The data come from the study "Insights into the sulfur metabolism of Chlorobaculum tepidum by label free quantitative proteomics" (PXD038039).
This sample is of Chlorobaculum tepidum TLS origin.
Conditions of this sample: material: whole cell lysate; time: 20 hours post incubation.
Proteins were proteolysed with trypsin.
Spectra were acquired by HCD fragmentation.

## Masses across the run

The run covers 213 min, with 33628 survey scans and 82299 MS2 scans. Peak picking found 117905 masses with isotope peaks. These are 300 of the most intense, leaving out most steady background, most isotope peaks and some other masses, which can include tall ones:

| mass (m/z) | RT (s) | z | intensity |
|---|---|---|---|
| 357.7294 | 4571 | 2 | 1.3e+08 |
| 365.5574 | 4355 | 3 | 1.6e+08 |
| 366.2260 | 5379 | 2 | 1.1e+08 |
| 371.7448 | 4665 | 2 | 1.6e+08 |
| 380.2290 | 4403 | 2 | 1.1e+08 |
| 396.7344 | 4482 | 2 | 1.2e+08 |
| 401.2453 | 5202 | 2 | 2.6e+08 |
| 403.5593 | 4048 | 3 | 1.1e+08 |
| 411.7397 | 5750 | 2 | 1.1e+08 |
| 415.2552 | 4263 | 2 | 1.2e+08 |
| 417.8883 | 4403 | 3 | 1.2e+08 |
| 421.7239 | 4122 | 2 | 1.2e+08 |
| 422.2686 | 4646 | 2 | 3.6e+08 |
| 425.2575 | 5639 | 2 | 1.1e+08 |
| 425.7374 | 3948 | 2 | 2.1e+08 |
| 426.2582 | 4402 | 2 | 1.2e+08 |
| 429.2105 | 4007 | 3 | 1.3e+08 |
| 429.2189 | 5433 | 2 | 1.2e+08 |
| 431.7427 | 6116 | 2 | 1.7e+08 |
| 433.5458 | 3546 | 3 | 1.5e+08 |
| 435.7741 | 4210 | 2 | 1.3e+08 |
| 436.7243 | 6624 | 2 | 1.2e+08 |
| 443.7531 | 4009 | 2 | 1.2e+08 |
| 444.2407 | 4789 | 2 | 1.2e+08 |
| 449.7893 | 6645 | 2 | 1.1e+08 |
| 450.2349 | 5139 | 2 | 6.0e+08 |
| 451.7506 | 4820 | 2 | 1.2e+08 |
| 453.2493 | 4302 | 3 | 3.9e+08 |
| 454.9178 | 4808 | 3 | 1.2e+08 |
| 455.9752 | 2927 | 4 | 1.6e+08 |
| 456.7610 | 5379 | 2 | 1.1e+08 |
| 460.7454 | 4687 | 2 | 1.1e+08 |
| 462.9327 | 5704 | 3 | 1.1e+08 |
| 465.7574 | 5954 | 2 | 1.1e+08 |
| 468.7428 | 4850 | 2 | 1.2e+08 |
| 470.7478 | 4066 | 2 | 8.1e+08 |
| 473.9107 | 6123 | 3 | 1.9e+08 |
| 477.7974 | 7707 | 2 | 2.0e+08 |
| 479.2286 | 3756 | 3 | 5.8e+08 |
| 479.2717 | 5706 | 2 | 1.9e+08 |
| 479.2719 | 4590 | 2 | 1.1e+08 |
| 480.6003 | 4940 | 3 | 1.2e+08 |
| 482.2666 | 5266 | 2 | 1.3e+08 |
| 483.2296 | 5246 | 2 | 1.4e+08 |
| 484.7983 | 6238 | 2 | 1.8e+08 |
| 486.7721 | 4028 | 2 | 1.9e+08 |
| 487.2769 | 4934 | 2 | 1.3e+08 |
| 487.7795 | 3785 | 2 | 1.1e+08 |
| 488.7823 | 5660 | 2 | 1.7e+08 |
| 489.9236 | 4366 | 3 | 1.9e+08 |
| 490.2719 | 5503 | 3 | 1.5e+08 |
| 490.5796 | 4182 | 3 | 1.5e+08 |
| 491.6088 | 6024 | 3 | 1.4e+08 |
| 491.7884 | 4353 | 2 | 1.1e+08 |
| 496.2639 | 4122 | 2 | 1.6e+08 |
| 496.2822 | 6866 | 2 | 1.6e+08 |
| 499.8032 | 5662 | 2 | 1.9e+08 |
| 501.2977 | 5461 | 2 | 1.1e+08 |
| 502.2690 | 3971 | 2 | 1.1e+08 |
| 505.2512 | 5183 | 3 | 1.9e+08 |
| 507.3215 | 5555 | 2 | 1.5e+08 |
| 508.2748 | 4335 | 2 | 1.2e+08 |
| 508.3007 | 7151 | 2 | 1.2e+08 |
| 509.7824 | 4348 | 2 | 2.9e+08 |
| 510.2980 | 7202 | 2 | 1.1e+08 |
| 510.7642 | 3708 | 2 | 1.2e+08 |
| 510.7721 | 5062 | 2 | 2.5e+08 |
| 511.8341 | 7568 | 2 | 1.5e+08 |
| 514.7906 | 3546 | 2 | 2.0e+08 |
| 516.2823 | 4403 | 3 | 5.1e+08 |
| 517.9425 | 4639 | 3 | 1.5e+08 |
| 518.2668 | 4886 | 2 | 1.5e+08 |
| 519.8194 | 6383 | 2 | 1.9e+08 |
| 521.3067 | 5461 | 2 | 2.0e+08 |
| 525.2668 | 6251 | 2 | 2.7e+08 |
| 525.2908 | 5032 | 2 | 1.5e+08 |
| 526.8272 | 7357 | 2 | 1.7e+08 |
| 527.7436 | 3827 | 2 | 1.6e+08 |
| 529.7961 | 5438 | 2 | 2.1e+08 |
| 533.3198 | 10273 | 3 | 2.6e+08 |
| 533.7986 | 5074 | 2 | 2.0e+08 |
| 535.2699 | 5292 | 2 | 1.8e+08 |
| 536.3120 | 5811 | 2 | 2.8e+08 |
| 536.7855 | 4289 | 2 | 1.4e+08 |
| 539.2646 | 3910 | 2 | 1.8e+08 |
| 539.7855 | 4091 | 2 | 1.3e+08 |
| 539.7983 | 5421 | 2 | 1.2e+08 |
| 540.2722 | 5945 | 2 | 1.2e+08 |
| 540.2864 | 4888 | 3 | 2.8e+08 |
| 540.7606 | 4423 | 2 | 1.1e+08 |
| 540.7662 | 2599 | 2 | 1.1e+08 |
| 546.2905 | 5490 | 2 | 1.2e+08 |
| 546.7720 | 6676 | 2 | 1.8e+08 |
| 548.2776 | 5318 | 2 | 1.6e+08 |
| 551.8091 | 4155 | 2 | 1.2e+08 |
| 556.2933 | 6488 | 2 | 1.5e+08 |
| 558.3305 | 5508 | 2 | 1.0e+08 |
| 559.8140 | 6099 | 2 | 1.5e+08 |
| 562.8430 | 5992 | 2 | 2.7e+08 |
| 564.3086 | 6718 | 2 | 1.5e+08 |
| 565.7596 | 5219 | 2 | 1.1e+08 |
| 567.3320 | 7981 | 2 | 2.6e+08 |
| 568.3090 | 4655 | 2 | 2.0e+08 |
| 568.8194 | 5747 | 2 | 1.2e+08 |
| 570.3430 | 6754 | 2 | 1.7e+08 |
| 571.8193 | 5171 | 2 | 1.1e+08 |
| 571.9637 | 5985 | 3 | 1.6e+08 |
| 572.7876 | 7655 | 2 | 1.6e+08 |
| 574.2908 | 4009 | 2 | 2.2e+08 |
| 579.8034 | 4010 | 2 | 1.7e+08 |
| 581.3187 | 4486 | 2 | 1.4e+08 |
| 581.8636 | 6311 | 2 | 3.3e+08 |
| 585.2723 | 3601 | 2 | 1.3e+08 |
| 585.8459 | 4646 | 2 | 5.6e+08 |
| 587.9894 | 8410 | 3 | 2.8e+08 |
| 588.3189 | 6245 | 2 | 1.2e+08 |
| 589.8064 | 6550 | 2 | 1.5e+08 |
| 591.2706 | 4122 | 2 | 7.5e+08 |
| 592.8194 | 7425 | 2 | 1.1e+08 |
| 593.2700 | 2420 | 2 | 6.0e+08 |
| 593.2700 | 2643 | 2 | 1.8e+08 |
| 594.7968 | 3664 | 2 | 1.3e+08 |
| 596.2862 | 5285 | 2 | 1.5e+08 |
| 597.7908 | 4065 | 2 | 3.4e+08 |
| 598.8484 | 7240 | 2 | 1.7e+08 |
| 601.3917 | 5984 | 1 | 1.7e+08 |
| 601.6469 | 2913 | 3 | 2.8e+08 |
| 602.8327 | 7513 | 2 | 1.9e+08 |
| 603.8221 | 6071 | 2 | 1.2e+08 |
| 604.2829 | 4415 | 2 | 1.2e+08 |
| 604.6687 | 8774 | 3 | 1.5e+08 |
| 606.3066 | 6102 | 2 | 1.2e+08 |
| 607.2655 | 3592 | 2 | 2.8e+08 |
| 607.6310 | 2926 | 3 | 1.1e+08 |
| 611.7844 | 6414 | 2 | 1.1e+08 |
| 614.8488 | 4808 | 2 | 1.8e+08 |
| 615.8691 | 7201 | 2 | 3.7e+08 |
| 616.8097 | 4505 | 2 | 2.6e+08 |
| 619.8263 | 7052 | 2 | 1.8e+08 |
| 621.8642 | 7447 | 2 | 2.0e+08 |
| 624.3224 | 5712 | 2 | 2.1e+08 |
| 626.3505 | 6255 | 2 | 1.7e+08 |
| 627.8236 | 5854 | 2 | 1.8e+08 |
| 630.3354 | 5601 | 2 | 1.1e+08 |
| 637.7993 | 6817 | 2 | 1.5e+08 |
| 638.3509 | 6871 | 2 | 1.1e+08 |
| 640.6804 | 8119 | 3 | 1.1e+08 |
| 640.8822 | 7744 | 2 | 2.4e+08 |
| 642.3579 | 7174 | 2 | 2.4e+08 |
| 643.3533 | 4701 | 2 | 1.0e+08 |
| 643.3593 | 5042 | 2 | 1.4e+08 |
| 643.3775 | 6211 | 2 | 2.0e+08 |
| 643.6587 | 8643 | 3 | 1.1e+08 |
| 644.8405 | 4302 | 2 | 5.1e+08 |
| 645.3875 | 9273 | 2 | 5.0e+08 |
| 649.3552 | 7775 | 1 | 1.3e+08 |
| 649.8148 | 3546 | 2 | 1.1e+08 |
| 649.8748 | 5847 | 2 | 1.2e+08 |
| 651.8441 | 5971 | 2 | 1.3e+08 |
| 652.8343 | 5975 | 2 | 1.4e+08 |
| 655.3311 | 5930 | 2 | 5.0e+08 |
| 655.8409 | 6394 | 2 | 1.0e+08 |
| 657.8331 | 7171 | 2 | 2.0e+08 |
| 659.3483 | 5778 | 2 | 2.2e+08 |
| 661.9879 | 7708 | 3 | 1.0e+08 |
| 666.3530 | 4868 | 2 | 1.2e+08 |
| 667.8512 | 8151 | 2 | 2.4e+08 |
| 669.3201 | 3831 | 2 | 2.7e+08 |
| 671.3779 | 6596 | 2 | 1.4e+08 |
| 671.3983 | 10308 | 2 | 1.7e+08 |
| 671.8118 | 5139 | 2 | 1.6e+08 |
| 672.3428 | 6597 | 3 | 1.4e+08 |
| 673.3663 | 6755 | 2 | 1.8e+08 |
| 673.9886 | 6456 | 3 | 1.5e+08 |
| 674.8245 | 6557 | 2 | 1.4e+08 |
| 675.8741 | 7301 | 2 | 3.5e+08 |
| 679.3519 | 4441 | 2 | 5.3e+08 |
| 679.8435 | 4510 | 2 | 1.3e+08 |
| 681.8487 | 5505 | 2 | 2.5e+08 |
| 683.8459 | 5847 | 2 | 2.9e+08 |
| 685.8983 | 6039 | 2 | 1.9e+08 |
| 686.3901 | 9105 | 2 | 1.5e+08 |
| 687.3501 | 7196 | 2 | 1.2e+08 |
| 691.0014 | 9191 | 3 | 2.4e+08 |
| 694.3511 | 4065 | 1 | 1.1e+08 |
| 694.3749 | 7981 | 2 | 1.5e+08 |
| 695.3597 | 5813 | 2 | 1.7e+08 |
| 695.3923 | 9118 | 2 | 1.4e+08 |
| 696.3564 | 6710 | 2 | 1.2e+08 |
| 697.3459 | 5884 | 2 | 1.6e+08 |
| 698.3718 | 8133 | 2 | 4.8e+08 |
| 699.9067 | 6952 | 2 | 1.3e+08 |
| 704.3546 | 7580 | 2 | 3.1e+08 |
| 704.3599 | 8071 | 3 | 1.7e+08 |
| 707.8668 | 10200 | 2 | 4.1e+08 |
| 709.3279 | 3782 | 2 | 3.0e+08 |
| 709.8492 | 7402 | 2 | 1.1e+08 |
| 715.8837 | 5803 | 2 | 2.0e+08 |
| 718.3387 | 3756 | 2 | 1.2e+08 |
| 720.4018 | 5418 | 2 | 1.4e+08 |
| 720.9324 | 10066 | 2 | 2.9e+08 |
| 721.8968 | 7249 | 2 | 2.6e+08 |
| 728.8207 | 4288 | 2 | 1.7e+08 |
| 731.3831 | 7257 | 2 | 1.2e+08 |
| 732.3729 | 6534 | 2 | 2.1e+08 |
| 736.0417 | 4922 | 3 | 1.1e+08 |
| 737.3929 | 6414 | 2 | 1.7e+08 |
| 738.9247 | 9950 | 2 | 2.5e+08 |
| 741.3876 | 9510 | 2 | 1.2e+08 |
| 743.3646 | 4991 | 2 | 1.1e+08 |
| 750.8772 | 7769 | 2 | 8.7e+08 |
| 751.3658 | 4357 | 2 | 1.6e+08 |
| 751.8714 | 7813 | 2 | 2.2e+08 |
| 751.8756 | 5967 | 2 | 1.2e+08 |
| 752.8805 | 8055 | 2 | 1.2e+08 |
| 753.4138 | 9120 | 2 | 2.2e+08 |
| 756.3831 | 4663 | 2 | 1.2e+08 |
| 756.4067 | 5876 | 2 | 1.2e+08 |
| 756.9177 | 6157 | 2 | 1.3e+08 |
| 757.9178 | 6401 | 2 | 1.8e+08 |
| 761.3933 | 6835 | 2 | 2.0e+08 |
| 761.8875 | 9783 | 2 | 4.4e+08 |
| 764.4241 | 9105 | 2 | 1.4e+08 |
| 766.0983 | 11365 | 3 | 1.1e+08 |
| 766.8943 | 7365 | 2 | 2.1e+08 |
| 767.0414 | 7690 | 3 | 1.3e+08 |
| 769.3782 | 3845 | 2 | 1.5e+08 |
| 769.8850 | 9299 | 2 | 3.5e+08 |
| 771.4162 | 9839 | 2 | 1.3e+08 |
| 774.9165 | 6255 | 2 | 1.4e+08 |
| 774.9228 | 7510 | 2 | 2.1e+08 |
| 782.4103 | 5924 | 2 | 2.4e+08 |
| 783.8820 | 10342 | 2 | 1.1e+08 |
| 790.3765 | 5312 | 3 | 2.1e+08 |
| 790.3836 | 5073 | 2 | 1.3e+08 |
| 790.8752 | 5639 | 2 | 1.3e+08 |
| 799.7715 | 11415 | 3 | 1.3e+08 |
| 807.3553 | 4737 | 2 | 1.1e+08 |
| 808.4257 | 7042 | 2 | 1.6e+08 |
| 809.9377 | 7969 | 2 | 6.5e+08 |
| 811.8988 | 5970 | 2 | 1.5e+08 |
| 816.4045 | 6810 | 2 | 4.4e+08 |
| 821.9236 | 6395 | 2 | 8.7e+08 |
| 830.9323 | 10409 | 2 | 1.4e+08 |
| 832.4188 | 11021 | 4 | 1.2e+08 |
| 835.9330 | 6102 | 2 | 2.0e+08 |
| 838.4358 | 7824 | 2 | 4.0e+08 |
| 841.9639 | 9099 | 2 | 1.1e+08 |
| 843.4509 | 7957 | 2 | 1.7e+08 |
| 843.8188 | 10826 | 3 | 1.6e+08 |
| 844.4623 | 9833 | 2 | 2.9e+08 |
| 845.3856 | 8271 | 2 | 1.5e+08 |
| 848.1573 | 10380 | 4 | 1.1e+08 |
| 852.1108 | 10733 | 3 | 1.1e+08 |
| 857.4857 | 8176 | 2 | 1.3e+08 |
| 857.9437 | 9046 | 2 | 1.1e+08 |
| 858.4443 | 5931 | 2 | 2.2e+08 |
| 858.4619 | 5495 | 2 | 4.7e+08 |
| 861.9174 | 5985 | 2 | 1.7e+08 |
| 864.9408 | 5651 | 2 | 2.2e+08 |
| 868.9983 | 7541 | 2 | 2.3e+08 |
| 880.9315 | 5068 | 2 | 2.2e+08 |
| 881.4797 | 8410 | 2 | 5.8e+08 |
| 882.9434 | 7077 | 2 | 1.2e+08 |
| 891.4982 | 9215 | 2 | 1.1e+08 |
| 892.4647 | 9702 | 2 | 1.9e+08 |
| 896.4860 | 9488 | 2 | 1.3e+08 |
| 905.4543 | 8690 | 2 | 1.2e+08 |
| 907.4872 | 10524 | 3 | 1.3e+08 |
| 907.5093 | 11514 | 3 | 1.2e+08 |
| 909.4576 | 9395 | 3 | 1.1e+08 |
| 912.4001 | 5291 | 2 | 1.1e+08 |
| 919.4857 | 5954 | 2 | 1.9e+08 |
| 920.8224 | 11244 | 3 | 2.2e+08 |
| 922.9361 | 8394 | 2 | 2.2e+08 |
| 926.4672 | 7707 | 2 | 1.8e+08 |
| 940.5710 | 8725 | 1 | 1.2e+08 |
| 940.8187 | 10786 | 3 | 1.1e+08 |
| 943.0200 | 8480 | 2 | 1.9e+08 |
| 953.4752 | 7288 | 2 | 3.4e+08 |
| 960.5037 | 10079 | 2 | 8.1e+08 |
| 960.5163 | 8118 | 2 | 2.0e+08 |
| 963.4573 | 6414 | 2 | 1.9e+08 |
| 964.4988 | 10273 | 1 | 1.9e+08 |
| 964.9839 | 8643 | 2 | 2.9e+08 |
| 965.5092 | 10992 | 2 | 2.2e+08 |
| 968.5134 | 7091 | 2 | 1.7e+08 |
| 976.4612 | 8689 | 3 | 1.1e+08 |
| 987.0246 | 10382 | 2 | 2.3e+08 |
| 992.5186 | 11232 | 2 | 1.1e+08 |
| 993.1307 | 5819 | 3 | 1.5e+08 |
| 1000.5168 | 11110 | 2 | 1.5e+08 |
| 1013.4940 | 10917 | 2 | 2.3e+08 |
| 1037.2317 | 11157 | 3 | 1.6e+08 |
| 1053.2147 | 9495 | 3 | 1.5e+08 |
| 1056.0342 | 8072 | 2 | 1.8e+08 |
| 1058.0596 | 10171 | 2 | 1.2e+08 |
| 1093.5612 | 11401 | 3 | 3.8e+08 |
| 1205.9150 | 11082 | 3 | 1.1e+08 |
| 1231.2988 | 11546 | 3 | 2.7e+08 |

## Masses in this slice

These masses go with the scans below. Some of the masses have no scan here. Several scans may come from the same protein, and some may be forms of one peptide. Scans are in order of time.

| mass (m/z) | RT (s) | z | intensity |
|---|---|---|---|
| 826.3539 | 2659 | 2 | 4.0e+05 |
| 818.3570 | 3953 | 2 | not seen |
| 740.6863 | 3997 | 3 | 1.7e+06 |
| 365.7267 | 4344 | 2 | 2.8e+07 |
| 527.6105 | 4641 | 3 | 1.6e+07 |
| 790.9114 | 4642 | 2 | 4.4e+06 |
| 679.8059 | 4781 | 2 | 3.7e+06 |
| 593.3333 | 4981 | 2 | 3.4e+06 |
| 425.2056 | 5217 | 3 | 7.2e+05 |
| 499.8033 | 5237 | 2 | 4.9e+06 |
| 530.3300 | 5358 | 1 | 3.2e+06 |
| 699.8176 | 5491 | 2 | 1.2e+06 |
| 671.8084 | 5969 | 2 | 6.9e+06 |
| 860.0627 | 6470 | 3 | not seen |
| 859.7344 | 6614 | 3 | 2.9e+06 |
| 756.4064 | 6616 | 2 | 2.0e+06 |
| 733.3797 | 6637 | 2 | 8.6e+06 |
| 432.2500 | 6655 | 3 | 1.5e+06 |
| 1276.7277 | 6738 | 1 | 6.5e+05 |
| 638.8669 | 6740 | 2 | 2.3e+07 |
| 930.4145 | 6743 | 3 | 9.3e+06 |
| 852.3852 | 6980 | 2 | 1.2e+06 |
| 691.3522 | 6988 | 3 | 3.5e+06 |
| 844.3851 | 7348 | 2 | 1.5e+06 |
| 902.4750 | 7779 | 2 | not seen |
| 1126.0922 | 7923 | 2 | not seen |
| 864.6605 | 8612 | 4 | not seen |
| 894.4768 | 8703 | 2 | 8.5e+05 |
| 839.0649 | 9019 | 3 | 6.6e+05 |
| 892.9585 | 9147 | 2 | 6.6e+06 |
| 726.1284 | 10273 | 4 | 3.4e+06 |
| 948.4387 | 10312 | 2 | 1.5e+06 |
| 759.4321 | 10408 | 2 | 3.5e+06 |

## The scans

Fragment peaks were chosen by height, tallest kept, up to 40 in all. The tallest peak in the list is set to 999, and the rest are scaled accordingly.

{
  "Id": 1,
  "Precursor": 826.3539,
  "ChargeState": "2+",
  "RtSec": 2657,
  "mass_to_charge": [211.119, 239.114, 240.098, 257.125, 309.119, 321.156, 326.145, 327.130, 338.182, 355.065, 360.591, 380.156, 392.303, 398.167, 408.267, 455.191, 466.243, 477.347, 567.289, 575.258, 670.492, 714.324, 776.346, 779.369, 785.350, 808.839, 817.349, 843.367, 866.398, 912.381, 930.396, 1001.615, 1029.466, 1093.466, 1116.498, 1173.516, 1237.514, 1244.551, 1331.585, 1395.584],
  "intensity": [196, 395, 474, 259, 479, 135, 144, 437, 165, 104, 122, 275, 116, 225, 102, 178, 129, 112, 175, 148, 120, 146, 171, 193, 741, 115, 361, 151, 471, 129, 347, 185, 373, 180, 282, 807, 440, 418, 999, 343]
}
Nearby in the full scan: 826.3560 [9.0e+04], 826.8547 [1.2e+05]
Labelled peaks: 1331.585 y12-CH4SO, 1173.516 y10-CH4SO, 240.098 b2-NH3, 866.398 y7-CH4SO, 1237.514 y10, 327.130 b3-NH3, 1244.551 y11-CH4SO, 239.114 b2-H2O, 1029.466 y8-CH4SO, 817.349 precursor-H2O++, 930.396 y7, 1395.584 y12, 1116.498 y9-CH4SO, 257.125 b2, 398.167 b4-NH3, 779.369 y6-CH4SO, 1093.466 y8, 455.191 b5-NH3, 567.289 y4, 338.182 y2, 843.367 y6, 714.324 y5, 326.145 b3-H2O, 321.156 y2-NH3, 912.381 y7-H2O, 466.243 y3
Peptide: QQSAGSYSEM[Oxidation]TQYR, confident, 99%

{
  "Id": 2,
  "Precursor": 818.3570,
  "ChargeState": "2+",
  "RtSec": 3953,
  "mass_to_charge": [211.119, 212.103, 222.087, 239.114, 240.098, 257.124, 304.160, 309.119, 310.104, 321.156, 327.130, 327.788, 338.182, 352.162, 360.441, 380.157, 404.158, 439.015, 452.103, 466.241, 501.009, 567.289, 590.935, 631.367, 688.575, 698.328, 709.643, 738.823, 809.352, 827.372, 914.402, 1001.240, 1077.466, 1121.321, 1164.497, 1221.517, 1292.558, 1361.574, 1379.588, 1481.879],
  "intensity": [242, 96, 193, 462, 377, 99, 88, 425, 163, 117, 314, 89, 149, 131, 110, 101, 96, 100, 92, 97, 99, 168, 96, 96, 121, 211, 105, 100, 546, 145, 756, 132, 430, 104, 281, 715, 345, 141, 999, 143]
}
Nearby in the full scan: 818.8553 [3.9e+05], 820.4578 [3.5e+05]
Relative to scan 1, the neutral mass is about 15.99 Da lighter. Shared peaks include scan 1's b2, y2, y3 and y4. Moved by the same mass: scan 1's y5 to 698.328, y6 to 827.372, y7 to 914.402, y8 to 1077.466, y10 to 1221.517.
Labelled peaks: 1379.588 y12, 914.402 y7, 1221.517 y10, 239.114 b2-H2O, 1077.466 y8, 240.098 b2-NH3, 1292.558 y11, 327.130 b3-NH3, 1164.497 y9, 698.328 y5, 567.289 y4, 338.182 y2, 827.372 y6, 1361.574 y12-H2O, 321.156 y2-NH3, 257.124 b2, 466.241 y3
Peptide: QQSAGSYSEMTQYR, confident, 99%

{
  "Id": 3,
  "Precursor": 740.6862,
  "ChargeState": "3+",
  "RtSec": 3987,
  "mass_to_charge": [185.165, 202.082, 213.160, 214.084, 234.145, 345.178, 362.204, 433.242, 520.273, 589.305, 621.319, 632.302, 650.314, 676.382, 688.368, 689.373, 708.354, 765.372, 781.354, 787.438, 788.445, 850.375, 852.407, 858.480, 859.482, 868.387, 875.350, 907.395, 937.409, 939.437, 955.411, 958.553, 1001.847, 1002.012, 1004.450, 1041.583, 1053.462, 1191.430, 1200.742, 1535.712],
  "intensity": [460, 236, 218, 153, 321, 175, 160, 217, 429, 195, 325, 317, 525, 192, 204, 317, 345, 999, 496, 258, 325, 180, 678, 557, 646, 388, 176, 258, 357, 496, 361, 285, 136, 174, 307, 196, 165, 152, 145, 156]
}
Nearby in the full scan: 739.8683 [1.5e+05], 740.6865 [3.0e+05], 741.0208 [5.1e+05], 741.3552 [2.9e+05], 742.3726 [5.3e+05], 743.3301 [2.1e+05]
Labelled peaks: 765.372 y8, 852.407 y9, 939.437 y10, 185.165 a2, 520.273 y5, 708.354 y7, 621.319 y6, 234.145 y2, 1004.450 y21++, 907.395 y19++, 202.082 int SN, 213.160 b2, 433.242 y4, 345.178 y3-NH3, 362.204 y3
Peptide: VLPPPPSSSMSSNSSGSTSAQSK, confident, 99%

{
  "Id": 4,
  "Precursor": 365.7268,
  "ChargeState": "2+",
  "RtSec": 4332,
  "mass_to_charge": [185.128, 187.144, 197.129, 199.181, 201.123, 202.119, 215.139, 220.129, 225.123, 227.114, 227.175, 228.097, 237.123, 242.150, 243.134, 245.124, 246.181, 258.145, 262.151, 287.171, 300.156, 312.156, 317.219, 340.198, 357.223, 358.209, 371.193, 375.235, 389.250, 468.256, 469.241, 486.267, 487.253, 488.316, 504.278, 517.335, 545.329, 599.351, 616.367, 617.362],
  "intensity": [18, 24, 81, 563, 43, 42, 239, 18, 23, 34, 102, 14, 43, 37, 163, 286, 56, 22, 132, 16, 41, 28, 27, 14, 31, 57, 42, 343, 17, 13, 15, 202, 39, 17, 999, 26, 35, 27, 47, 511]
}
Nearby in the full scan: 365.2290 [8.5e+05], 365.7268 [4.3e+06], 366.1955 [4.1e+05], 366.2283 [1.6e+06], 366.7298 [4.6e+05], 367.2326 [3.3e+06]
Labelled peaks: 504.278 y5, 199.181 a2, 617.362 y6, 486.267 y5-H2O, 227.175 b2, 246.181 y2, 487.253 y5-NH3, 599.351 y6-H2O
Peptide: IINGSVK, doubtful, 35%; alternatively other, leaning, 65%

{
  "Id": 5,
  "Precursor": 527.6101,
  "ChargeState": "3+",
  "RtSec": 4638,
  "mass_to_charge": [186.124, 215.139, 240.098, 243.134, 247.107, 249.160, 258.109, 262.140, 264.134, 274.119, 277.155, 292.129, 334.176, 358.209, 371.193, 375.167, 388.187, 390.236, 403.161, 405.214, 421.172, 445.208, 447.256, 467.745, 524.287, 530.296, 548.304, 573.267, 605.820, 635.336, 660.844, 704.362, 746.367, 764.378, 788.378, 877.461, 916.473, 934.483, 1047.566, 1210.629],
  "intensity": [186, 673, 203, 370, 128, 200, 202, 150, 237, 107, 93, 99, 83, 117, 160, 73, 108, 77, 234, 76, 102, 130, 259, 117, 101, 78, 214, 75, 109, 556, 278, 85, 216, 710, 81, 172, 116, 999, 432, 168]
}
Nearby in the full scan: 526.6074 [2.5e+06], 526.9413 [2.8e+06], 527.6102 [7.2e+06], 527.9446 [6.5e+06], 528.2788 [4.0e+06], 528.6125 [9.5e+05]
Labelled peaks: 934.483 y9, 764.378 y7, 215.139 a2, 635.336 y6, 1047.566 y10, 243.134 b2, 660.844 y12-H2O++, 447.256 y4, 264.134 int QY-CO, 403.161 int EQY-H2O, 746.367 y7-H2O, 548.304 y5, 240.098 int EQ-H2O, 258.109 int EQ, 249.160 int YL-CO, 186.124 int GK, 877.461 y8, 1210.629 y11, 371.193 b3, 262.140 y2, 467.745 y9++, 916.473 y9-H2O, 605.820 y11++, 421.172 int EQY, 524.287 y10++, 292.129 int QY, 277.155 int YL, 704.362 b6, 334.176 int YLG, 530.296 y5-H2O, 390.236 y3, 405.214 int QYL
Peptide: IEQYLGIESTGKDK, confident, 99%

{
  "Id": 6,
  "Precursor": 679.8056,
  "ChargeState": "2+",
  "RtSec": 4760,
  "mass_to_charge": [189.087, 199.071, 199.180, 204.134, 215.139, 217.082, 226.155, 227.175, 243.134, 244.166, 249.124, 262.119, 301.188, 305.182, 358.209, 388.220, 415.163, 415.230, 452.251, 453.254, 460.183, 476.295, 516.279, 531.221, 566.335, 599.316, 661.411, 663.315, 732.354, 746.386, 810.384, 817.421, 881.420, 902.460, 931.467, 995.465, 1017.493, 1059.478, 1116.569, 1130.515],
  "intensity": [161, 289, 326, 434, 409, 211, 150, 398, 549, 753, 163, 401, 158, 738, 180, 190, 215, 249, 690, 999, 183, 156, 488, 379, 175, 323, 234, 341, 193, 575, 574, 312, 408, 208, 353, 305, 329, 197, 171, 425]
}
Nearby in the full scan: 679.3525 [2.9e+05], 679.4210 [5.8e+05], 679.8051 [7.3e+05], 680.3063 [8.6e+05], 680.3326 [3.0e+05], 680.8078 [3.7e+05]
Labelled peaks: 244.166 y2, 746.386 y7-CH4SO, 810.384 y7, 516.279 y5, 881.420 y8, 531.221 b5-H2O, 931.467 y9-CH4SO, 663.315 y6, 599.316 y6-CH4SO, 817.421 y8-CH4SO, 995.465 y9, 199.071 b2-H2O, 415.230 y4, 217.082 b2, 460.183 b4-H2O, 358.209 y3, 189.087 a2, 226.155 y2-H2O
Peptide: ESFNAFM[Oxidation]TGNPK, confident, 99%

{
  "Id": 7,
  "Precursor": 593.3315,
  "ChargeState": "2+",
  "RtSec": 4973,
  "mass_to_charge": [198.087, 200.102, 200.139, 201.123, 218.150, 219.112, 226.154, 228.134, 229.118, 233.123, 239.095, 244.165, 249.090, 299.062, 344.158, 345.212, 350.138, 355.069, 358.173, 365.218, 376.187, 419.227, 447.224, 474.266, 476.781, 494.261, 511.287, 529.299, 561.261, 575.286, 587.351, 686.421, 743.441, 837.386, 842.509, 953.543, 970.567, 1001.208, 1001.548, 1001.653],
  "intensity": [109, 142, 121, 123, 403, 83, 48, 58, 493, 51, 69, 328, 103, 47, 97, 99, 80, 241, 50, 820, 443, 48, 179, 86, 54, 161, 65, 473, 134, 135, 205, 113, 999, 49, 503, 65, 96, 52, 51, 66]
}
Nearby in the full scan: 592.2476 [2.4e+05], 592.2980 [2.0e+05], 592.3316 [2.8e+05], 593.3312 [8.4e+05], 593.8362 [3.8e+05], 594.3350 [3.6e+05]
Labelled peaks: 743.441 y7, 842.509 y8, 587.351 y5, 686.421 y6, 198.087 b3-H2O, 344.158 b4, 970.567 y9, 474.266 y4, 953.543 y9-NH3, 476.781 y9-H2O++, 358.173 y3-NH3
Peptide: GSAQVGVLVAER, confident, 99%

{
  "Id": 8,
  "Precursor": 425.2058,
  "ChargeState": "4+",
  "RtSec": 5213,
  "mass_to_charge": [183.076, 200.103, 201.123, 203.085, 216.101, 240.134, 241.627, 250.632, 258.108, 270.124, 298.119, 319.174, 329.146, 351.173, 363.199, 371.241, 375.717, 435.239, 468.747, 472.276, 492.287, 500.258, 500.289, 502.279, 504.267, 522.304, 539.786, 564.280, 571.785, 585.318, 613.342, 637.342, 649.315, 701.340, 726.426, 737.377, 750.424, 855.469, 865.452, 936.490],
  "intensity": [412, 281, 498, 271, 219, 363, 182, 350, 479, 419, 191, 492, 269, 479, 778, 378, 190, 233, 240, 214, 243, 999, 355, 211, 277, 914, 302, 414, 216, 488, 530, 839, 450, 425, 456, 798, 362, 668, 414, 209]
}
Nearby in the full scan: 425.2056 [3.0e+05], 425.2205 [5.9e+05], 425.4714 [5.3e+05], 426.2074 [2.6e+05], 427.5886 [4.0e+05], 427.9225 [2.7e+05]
Labelled peaks: 522.304 y4, 637.342 y5, 319.174 y5++
Peptide: [Acetyl]-AM[Oxidation]QM[Oxidation]IPFPADFSLR, tentative, 60%; alternatively other, tentative, 40%
Probable second peptide in the scan: AQWEAEKELIHTSR/4 at m/z 425.22, with 200.103 b2, 363.199 y3, 500.258 y4, 613.342 y5, 726.426 y6, 855.469 y7

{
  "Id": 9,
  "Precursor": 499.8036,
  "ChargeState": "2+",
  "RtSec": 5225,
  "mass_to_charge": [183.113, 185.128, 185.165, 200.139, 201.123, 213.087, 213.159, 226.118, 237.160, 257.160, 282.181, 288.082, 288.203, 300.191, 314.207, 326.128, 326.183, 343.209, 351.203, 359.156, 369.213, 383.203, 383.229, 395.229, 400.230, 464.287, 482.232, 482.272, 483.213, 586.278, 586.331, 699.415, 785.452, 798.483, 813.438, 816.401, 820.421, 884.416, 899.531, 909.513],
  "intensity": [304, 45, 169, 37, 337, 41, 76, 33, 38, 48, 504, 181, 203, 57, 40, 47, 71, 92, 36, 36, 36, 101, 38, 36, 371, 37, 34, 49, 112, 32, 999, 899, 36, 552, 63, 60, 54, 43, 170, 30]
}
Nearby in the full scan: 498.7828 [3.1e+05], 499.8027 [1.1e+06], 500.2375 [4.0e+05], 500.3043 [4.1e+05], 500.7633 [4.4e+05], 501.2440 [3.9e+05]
Labelled peaks: 586.331 y6, 699.415 y7, 798.483 y8, 282.181 b3-H2O, 400.230 y4, 201.123 b2, 183.113 b2-H2O, 899.531 y9, 185.165 int VL-CO, 383.203 y4-NH3, 343.209 y3, 213.159 int VL, 326.183 y3-NH3, 300.191 b3, 482.272 y5-NH3, 314.207 int TVL, 226.118 int GPA
Peptide: VTVLSVGPAR, confident, 99%

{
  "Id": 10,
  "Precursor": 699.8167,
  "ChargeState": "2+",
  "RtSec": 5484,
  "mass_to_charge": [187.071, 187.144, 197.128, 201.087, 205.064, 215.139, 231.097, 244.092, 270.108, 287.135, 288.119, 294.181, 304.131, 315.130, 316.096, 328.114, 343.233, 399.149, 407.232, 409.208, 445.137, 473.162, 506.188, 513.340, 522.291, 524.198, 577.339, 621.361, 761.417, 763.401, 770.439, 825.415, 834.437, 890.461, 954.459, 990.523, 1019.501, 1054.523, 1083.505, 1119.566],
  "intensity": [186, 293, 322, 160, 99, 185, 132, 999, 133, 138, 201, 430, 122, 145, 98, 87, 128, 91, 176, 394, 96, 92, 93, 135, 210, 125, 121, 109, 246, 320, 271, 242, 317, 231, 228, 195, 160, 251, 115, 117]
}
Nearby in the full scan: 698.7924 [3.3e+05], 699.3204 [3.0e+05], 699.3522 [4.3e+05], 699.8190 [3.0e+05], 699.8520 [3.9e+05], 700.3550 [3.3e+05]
Labelled peaks: -
Peptide: unassigned
A peptide near this m/z would explain some peaks: AGDAEEGM[Oxidation]VIDFK/2 at m/z 699.32, with 244.092 b3, 294.181 y2, 315.130 b4, 409.208 y3, 522.291 y4, 621.361 y5, 825.415 y7, 954.459 y8, 1083.505 y9

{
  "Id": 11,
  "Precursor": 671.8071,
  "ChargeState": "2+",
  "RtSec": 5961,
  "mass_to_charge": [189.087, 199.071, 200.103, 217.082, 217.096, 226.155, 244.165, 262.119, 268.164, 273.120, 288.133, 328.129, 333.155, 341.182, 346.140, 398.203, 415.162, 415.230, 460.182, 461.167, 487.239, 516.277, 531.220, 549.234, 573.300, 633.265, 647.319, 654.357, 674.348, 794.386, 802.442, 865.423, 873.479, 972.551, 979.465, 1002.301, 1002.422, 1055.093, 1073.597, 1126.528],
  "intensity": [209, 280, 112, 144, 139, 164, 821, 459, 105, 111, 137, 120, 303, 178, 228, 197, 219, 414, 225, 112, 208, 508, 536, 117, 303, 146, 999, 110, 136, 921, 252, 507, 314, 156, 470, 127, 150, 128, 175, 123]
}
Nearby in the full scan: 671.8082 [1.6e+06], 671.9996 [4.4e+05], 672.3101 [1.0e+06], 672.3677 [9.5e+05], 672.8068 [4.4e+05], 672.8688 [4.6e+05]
Against scan 6, this peptide measures about 16.00 Da lighter. Recurring here: that scan's b2, y2, y4 and y5. Shifted by that mass: that scan's y6 to 647.319, y7 to 794.386, y8 to 865.423, y9 to 979.465.
Labelled peaks: 647.319 y6, 794.386 y7, 244.165 y2, 531.220 b5-H2O, 516.277 y5, 865.423 y8, 979.465 y9, 262.119 int FN, 415.230 y4, 333.155 int FNA, 199.071 b2-H2O, 346.140 b3-H2O, 460.182 b4-H2O, 189.087 a2, 398.203 y4-NH3, 341.182 y3-NH3, 226.155 y2-H2O, 217.082 b2, 1126.528 y10, 549.234 b5, 461.167 b4-NH3, 273.120 int TGN
Peptide: ESFNAFMTGNPK, confident, 99%
Probable second peptide in the scan: AAGATVAGVASVVDR/2 at m/z 672.37, with 200.103 b3, 802.442 y8, 873.479 y9, 972.551 y10, 1073.597 y11

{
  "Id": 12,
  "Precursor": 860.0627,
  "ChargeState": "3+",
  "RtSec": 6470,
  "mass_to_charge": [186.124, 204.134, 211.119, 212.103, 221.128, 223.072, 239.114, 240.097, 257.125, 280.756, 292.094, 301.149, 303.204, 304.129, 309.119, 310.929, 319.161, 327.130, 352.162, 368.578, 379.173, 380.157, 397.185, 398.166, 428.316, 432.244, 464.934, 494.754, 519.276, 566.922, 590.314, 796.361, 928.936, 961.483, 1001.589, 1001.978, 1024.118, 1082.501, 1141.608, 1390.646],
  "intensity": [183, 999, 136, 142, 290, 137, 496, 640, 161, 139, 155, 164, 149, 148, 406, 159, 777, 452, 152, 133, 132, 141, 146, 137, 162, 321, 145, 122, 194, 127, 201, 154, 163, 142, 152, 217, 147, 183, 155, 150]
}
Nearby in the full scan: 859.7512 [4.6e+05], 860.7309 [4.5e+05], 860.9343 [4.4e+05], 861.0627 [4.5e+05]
Labelled peaks: 204.134 y2, 319.161 y3, 240.097 b2-NH3, 239.114 b2-H2O, 327.130 b3-NH3, 432.244 y4, 590.314 y6, 519.276 y5, 186.124 y2-H2O, 1082.501 y19++, 301.149 y3-H2O, 928.936 y16++, 257.125 b2, 397.185 b4-H2O, 961.483 y9, 398.166 b4-NH3
Peptide: QQSAGSYSEMTQYREEIASLN[Deamidated]GK, fairly confident, 90%

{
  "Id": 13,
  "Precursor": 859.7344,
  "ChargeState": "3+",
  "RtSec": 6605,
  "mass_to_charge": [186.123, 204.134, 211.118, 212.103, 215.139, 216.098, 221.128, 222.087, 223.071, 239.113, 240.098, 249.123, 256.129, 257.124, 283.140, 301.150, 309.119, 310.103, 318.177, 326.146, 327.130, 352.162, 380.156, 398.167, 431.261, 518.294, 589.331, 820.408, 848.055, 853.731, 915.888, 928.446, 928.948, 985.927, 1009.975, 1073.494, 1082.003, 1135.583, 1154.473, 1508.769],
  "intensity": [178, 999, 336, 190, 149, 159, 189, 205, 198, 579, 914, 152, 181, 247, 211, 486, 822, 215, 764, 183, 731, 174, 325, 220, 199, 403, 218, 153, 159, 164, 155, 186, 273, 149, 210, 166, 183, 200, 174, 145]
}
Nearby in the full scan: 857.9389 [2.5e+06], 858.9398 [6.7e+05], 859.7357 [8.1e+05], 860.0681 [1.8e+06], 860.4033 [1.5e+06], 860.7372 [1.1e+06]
Relative to scan 12, the neutral mass is about 0.98 Da lighter. Recurring here: that scan's b2 and y2. Moved by the same mass, divided by the ion's charge: scan 12's y3 to 318.177, y4 to 431.261, y5 to 518.294, y6 to 589.331, y16++ to 928.446.
Labelled peaks: 204.134 y2, 240.098 b2-NH3, 318.177 y3, 327.130 b3-NH3, 239.113 b2-H2O, 301.150 y3-NH3, 518.294 y5, 928.948 y16++ 13C, 257.124 b2, 398.167 b4-NH3, 589.331 y6, 1009.975 y17++, 431.261 y4, 928.446 y16++, 1082.003 y19++, 326.146 b3-H2O, 186.123 y2-H2O, 1073.494 y19-NH3++, 853.731 precursor-H2O+++, 216.098 int QS, 820.408 y14++, 985.927 b17-H2O++, 1508.769 y13
Peptide: QQSAGSYSEMTQYREEIASLNGK, confident, 99%

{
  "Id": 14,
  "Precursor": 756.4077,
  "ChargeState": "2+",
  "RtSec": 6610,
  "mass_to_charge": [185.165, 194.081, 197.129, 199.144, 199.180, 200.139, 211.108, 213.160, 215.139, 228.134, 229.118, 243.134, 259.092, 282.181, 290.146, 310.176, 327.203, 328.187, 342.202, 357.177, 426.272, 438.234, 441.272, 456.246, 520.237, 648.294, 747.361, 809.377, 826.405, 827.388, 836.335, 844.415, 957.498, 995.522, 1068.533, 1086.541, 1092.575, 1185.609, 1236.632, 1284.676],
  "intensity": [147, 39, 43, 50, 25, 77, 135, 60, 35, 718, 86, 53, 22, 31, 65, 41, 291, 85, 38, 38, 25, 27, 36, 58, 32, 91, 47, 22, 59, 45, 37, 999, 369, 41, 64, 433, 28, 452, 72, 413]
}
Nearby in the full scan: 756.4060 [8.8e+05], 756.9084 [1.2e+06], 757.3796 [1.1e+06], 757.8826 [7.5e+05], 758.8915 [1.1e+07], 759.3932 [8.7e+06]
Labelled peaks: 844.415 y8, 228.134 b2, 1185.609 y11, 1086.541 y10, 1284.676 y12, 957.498 y9, 327.203 b3, 211.108 b2-NH3, 648.294 y6, 229.118 int VE, 328.187 int VVE, 200.139 a2, 290.146 y2, 1068.533 y10-H2O, 826.405 y8-H2O, 456.246 int QVVE, 243.134 int EL, 199.144 int VV, 747.361 y7, 827.388 y8-NH3, 197.129 int PV, 310.176 b3-NH3, 342.202 int VEL, 441.272 int VVEL, 215.139 int EL-CO, 520.237 y4, 426.272 b4
Peptide: VQVVELPVGATEDR, confident, 99%

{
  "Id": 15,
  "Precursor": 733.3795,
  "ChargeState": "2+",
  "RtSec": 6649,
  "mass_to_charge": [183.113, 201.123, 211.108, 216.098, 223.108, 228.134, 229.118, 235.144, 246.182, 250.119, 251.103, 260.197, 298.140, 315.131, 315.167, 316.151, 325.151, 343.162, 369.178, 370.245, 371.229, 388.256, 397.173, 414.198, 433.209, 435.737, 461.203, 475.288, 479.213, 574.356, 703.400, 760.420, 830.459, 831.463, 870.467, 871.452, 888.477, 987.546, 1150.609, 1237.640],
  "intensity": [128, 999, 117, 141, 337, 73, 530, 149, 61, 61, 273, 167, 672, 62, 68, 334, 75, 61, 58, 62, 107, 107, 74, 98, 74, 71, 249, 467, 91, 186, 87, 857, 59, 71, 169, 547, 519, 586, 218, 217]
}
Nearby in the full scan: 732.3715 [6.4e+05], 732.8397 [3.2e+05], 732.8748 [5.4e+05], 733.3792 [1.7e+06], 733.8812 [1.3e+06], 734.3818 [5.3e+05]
Labelled peaks: 201.123 a2, 760.420 y7, 298.140 b3-H2O, 987.546 y9, 871.452 y8-NH3, 229.118 b2, 888.477 y8, 475.288 y4, 223.108 int SY-CO, 316.151 b3, 251.103 int SY, 461.203 b4-H2O, 1150.609 y10, 1237.640 y11, 574.356 y5, 870.467 y8-H2O, 260.197 y2, 216.098 int SQ, 211.108 b2-H2O, 371.229 y3-NH3, 388.256 y3, 414.198 int VQGE, 479.213 b4, 703.400 y6, 228.134 int VQ, 435.737 y8-H2O++, 315.167 int VSQ, 370.245 y3-H2O, 315.131 int QGE
Peptide: DLSYVQGEVSQLK, confident, 99%

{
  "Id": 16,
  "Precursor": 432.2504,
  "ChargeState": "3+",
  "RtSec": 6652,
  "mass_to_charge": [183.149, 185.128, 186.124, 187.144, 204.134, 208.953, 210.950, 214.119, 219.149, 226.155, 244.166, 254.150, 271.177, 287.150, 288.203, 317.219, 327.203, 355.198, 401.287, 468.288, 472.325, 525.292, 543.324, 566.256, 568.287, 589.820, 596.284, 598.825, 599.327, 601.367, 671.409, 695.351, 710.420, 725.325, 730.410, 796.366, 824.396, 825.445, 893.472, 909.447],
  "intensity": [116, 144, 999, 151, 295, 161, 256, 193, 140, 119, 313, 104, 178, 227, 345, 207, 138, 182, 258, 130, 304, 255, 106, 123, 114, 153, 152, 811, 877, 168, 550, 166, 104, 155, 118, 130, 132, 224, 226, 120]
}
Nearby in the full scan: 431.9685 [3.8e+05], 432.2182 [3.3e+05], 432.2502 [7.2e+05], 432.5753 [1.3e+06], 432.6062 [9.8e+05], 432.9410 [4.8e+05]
Labelled peaks: 825.445 y7, 589.820 y11-NH3++, 468.288 y4, 710.420 y6
Peptide: VVGTLDLEHALK, leaning, 75%; alternatively other, doubtful, 25%
Probable second peptide in the scan: VFRYEEAILR/3 at m/z 432.58, with 288.203 y2, 401.287 y3, 472.325 y4, 601.367 y5, 695.351 b5, 730.410 y6, 824.396 b6, 893.472 y7

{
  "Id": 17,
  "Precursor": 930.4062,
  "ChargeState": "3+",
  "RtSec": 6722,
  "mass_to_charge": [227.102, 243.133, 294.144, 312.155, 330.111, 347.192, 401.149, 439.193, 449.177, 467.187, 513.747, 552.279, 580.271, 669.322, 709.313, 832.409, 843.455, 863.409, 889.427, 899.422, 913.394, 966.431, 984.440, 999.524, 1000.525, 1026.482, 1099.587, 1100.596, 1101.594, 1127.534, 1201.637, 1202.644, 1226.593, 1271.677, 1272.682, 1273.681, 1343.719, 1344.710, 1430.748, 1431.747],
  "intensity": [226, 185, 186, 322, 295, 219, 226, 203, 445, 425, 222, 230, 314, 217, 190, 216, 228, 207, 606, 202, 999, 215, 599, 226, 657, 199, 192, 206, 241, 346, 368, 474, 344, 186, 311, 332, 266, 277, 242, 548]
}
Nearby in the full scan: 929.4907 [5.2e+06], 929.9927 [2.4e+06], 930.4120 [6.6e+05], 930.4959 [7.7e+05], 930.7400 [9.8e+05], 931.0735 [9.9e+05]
Labelled peaks: -
Peptide: no confident match

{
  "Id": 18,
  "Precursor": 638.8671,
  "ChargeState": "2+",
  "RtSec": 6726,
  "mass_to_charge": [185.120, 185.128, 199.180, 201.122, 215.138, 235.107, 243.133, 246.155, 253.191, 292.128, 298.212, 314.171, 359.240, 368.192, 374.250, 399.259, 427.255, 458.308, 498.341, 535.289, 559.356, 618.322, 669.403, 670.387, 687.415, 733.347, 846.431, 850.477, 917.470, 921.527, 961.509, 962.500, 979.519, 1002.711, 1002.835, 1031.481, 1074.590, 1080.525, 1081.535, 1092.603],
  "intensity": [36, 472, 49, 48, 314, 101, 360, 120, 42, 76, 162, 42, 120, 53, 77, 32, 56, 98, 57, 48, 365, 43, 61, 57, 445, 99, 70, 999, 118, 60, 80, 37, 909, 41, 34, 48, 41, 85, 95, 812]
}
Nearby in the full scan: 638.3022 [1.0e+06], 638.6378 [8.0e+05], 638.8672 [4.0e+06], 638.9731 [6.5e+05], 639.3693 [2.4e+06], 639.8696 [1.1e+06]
Labelled peaks: 850.477 y7, 979.519 y8, 1092.603 y9, 185.128 b2, 687.415 y6, 559.356 y5, 243.133 int LE, 215.138 int LE-CO, 298.212 b3, 246.155 y2, 359.240 y3, 458.308 y4, 961.509 y8-H2O, 292.128 int YQ, 669.403 y6-H2O, 670.387 y6-NH3, 427.255 b4, 201.122 int TV, 1074.590 y9-H2O, 962.500 y8-NH3, 399.259 a4
Peptide: AILEYQTVIAR, confident, 99%

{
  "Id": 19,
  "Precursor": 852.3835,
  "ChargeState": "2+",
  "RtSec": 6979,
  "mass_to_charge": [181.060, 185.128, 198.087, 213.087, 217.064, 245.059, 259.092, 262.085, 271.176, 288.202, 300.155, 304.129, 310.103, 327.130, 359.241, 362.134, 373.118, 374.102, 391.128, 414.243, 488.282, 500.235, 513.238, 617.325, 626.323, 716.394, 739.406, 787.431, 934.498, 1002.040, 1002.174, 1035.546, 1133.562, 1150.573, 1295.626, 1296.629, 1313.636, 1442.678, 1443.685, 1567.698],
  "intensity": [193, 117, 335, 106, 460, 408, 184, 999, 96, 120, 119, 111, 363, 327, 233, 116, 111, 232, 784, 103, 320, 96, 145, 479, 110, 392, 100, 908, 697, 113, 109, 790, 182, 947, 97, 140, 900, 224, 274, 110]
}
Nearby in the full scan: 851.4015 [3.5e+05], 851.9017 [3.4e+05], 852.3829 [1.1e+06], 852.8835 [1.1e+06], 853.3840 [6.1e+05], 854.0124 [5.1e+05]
Labelled peaks: 262.085 b2, 1150.573 y10, 787.431 y7, 1313.636 y11, 1035.546 y9, 391.128 b3, 934.498 y8, 617.325 y5, 245.059 b2-NH3, 716.394 y6, 198.087 b2-CH4SO, 327.130 b3-CH4SO, 488.282 y4, 1443.685 y12 13C, 359.241 y3, 374.102 b3-NH3, 1442.678 y12, 259.092 int EE, 1296.629 y11-H2O 13C, 288.202 y2, 300.155 int AVE, 185.128 int AI, 373.118 b3-H2O, 1295.626 y11-H2O, 271.176 y2-NH3
Peptide: M[Oxidation]NEYDTFAVEEAIR, confident, 99%

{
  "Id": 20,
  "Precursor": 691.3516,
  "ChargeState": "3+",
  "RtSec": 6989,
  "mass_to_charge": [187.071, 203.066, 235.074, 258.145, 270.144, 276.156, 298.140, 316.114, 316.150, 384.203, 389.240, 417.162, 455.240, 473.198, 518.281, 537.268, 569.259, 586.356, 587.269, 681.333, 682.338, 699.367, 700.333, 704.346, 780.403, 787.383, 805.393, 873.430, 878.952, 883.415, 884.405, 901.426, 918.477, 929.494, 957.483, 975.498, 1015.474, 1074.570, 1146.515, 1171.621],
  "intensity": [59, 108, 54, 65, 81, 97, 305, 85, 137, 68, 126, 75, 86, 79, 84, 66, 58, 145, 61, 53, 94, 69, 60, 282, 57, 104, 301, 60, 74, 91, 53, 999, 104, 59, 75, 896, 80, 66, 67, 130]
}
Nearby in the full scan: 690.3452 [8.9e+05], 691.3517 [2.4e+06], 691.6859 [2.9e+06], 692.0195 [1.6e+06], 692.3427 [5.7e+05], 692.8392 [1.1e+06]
Labelled peaks: 901.426 b8, 975.498 y9, 298.140 b3-H2O, 805.393 y7, 704.346 y6, 316.150 b3, 1171.621 y11, 389.240 y3, 203.066 b2, 918.477 y8, 787.383 b7, 276.156 y2, 883.415 b8-H2O, 316.114 int GEE, 518.281 y4, 473.198 int DKDN, 417.162 int TGEE, 957.483 y9-H2O, 878.952 y16++, 1074.570 y10, 258.145 y2-H2O, 873.430 a8, 187.071 int GE, 884.405 b8-NH3
Peptide: DSLIDKDNPVGLTGEELEK, confident, 99%
Probable second peptide in the scan: SM[Oxidation]MDTVYNEFK/2 at m/z 690.79, with 235.074 b2, 537.268 y4, 700.333 y5, 1015.474 y8, 1146.515 y9

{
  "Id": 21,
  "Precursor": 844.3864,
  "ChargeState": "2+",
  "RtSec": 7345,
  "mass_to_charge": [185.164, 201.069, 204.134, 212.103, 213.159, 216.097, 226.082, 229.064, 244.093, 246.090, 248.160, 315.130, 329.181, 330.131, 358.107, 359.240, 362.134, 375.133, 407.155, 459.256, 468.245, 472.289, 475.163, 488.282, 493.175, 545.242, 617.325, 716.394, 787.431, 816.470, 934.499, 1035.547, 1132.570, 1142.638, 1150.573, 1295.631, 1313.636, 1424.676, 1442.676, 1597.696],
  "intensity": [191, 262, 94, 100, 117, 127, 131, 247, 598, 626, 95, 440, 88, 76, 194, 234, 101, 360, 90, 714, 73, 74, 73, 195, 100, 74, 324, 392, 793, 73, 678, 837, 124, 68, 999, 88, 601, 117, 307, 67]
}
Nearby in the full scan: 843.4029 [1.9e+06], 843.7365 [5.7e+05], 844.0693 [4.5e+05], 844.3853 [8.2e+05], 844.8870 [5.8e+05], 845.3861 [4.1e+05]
Compared with scan 19, the neutral mass is about 15.99 Da lighter. Shared peaks include scan 19's y5, y6, y7, y8, y9, y10, y11 and y12. Moved by the same mass: scan 19's b2 to 246.090, b3 to 375.133.
Labelled peaks: 1150.573 y10, 1035.547 y9, 787.431 y7, 934.499 y8, 246.090 b2, 1313.636 y11, 244.093 int NE, 716.394 y6, 375.133 b3, 617.325 y5, 1442.676 y12, 229.064 b2-NH3, 359.240 y3, 488.282 y4, 358.107 b3-NH3, 226.082 int NE-H2O, 216.097 int NE-CO, 1132.570 y10-H2O, 1424.676 y12-H2O, 407.155 int NEY, 1295.631 y11-H2O, 330.131 int EEA
Peptide: MNEYDTFAVEEAIR, confident, 99%

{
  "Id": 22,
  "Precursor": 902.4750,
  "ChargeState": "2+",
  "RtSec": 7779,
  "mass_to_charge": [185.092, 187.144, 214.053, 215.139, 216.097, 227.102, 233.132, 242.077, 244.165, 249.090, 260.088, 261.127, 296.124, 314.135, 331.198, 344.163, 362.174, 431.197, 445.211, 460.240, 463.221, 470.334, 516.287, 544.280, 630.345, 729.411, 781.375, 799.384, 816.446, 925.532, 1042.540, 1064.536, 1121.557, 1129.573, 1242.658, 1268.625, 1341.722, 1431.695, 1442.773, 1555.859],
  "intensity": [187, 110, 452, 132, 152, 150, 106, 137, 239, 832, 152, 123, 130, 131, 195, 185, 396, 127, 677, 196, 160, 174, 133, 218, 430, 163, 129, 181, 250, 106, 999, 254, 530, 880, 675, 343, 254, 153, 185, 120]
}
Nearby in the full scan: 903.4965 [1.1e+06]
Labelled peaks: 1042.540 y10, 1129.573 y11, 249.090 b2, 445.211 b4-H2O, 1242.658 y12, 630.345 y6, 362.174 b3, 1341.722 y13, 816.446 y8, 244.165 y2, 544.280 b5-H2O, 460.240 y4, 331.198 y3, 185.092 b2-CH4SO, 344.163 b3-H2O, 1442.773 y14, 729.411 y7, 463.221 b4, 227.102 int PE, 215.139 int LT, 314.135 int SPE, 296.124 int SPE-H2O, 261.127 int M[Oxidation]L, 1555.859 y15, 187.144 int LT-CO, 233.132 int M[Oxidation]L-CO
Peptide: TM[Oxidation]LTVLSPESVGLESPK, confident, 99%

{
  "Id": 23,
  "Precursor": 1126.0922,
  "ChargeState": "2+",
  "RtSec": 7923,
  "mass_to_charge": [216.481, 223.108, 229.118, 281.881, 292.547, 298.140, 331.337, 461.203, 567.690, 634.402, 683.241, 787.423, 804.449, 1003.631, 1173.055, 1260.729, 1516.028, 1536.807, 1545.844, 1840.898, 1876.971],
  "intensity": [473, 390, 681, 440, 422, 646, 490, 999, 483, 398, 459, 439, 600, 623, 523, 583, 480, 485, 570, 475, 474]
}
Against scan 15, this peptide measures about 785.43 Da heavier. Recurring here: scan 15's b2. Shifted by that mass: scan 15's y4 to 1260.729 (y11 here), y7 to 1545.844 (y14 here).
Labelled peaks: 461.203 b4-H2O, 229.118 b2, 298.140 b3-H2O, 804.449 y7, 1260.729 y11, 1545.844 y14, 787.423 y7-NH3
Peptide: DLSYVQGEVSQLKQESTVIK, tentative, 60%; alternatively other, tentative, 40%

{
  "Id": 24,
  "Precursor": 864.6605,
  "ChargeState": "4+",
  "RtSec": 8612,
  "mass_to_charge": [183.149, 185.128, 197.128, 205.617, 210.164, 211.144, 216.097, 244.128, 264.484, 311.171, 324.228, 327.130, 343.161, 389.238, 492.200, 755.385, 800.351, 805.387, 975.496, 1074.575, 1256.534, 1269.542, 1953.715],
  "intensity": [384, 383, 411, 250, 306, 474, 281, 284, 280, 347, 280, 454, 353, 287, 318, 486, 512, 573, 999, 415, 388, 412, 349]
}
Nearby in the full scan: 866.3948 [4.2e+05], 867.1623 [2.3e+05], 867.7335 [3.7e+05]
Labelled peaks: 975.496 y9, 805.387 y7, 327.130 int DNP, 1074.575 y10, 311.171 int NPV, 389.238 y3
Peptide: MEQNM[Oxidation]EIESFKDSLIDKDNPVGLTGEELEK with an M+1 precursor, doubtful, 30%; alternatively M[Oxidation]EQNMEIESFKDSLIDKDNPVGLTGEELEK with an M+1 precursor, doubtful, 25%; alternatively other, tentative, 45%
The doubt is over which residue is modified.

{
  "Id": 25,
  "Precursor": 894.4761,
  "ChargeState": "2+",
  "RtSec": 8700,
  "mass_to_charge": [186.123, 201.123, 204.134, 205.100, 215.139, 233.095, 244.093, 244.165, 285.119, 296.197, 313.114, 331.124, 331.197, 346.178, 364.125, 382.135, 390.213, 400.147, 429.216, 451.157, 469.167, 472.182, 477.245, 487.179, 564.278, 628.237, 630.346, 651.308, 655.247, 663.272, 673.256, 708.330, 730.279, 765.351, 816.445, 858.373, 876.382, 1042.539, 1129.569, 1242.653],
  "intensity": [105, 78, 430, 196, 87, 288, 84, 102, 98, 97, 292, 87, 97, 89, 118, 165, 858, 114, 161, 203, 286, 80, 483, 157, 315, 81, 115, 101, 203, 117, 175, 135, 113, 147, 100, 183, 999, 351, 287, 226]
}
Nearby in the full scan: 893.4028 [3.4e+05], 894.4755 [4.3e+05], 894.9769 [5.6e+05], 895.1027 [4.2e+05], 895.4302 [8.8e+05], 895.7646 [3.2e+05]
Compared with scan 22, this peptide measures about 16.00 Da lighter. The peaks in common include that scan's y2, y3, y6, y8, y10, y11 and y12. Shifted by that mass: scan 22's b2 to 233.095, b3 to 346.178.
Labelled peaks: 1042.539 y10, 233.095 b2, 1129.569 y11, 1242.653 y12, 205.100 a2, 429.216 b4-H2O, 630.346 y6, 244.165 y2, 816.445 y8, 331.197 y3, 346.178 b3
Peptide: TMLTVLSPESVGLESPK, confident, 99%

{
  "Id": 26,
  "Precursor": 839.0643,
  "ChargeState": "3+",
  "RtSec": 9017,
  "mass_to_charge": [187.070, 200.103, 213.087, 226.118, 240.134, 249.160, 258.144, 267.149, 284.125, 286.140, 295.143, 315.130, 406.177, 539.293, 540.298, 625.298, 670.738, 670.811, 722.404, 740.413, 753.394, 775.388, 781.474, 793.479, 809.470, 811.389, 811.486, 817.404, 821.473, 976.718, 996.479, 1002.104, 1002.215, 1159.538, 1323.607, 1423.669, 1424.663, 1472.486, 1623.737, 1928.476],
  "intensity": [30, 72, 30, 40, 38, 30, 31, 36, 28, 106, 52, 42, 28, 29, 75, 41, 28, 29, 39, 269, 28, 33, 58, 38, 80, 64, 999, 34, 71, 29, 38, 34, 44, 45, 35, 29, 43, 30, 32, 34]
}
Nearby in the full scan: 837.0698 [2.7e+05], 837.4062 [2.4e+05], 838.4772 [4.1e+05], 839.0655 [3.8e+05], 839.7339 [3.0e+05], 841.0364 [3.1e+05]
Labelled peaks: 286.140 b3, 1159.538 y8, 625.298 y4, 996.479 y7, 1623.737 y12, 258.144 a3, 753.394 y5
Peptide: VADAQFFLAETYYNEKWYEK, fairly confident, 90%

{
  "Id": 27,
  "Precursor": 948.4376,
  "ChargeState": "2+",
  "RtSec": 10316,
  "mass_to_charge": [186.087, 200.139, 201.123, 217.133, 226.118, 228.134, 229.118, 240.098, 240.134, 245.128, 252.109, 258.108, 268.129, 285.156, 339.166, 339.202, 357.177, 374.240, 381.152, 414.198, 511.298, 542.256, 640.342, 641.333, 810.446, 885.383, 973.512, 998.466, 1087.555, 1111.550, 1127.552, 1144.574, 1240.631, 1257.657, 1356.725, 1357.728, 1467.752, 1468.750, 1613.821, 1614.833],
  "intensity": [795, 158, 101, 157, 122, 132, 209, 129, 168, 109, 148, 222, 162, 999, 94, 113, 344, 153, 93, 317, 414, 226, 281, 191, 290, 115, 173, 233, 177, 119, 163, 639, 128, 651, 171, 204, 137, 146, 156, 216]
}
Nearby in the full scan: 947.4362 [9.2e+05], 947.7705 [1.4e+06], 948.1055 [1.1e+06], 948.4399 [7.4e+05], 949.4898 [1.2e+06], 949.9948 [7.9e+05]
Labelled peaks: 357.177 b4, 414.198 b5, 258.108 b3, 200.139 y2-H2O, 240.098 b3-H2O, 201.123 y2-NH3, 339.166 b4-H2O
Peptide: ADAVGIIGEINSDEM[Oxidation]M[Oxidation]AK, tentative, 50%; alternatively other, tentative, 50%

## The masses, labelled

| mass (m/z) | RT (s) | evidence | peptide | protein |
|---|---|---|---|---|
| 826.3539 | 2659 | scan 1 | QQSAGSYSEM[Oxidation]TQYR | Outer membrane lipoprotein BamD-like domain-containing protein (Q8KEP6) |
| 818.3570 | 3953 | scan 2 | QQSAGSYSEMTQYR | Outer membrane lipoprotein BamD-like domain-containing protein (Q8KEP6) |
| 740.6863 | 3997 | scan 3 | VLPPPPSSSMSSNSSGSTSAQSK | Outer membrane lipoprotein BamD-like domain-containing protein (Q8KEP6) |
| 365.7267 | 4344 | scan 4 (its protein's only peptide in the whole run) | IINGSVK (only a guess) | Uncharacterized protein (Q8KEH4), if the peptide is right (rests on one peptide) |
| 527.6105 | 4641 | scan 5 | IEQYLGIESTGKDK | Outer membrane lipoprotein BamD-like domain-containing protein (Q8KEP6) |
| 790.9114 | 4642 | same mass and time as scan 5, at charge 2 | IEQYLGIESTGKDK | Outer membrane lipoprotein BamD-like domain-containing protein (Q8KEP6) |
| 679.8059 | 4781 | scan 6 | ESFNAFM[Oxidation]TGNPK | Outer membrane lipoprotein BamD-like domain-containing protein (Q8KEP6) |
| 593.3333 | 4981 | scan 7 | GSAQVGVLVAER | etfB |
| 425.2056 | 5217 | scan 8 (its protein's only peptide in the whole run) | [Acetyl]-AM[Oxidation]QM[Oxidation]IPFPADFSLR (uncertain) | Methyltransferase domain-containing protein (Q8KD51), if the peptide is right (rests on one peptide) |
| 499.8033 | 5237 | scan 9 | VTVLSVGPAR | etfB |
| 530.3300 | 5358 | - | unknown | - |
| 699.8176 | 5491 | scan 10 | unknown | - |
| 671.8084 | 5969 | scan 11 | ESFNAFMTGNPK | Outer membrane lipoprotein BamD-like domain-containing protein (Q8KEP6) |
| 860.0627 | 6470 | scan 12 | QQSAGSYSEMTQYREEIASLN[Deamidated]GK | Outer membrane lipoprotein BamD-like domain-containing protein (Q8KEP6) |
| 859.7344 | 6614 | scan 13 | QQSAGSYSEMTQYREEIASLNGK | Outer membrane lipoprotein BamD-like domain-containing protein (Q8KEP6) |
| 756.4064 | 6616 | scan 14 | VQVVELPVGATEDR | Mg-protoporphyrin IX chelatase (Q8KFA6) |
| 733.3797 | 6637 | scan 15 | DLSYVQGEVSQLK | Outer membrane lipoprotein BamD-like domain-containing protein (Q8KEP6) |
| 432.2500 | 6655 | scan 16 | VVGTLDLEHALK (uncertain) | Mg-protoporphyrin IX chelatase (Q8KFA6), if the peptide is right |
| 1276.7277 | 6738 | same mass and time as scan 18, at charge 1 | AILEYQTVIAR | Outer membrane lipoprotein BamD-like domain-containing protein (Q8KEP6) |
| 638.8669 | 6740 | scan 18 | AILEYQTVIAR | Outer membrane lipoprotein BamD-like domain-containing protein (Q8KEP6) |
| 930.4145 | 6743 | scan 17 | unknown | - |
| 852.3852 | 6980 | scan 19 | M[Oxidation]NEYDTFAVEEAIR | etfB |
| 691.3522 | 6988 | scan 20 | DSLIDKDNPVGLTGEELEK | Uncharacterized protein (Q8KFQ0) |
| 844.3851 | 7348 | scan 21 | MNEYDTFAVEEAIR | etfB |
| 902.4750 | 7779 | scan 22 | TM[Oxidation]LTVLSPESVGLESPK | etfB |
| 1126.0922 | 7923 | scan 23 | DLSYVQGEVSQLKQESTVIK (uncertain) | Outer membrane lipoprotein BamD-like domain-containing protein (Q8KEP6), if the peptide is right |
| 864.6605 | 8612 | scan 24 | MEQNM[Oxidation]EIESFKDSLIDKDNPVGLTGEELEK with an M+1 precursor (only a guess) | Uncharacterized protein (Q8KFQ0), if the peptide is right |
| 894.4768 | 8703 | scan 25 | TMLTVLSPESVGLESPK | etfB |
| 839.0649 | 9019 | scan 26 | VADAQFFLAETYYNEKWYEK | Outer membrane lipoprotein BamD-like domain-containing protein (Q8KEP6) |
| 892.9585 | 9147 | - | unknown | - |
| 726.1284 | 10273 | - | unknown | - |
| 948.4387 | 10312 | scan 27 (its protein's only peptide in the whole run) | ADAVGIIGEINSDEM[Oxidation]M[Oxidation]AK (only a guess) | nifB, if the peptide is right (rests on one peptide) |
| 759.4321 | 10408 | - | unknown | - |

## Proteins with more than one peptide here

- Scans 1, 2, 3, 5, 6, 11, 12, 13, 15, 18 and 26: 8 peptides of Outer membrane lipoprotein BamD-like domain-containing protein (CT0640, Q8KEP6). These scans cover residues 15-27, 35-57, 93-106, 112-134, 163-174 and 178-208 of its 262 residues. Scan 23 may belong here too.
- Scans 7, 9, 19, 21, 22 and 25: 4 peptides of Electron transfer flavoprotein subunit beta (etfB, Q8KAL4). These scans cover residues 35-48, 59-68, 126-137 and 201-217 of its 263 residues.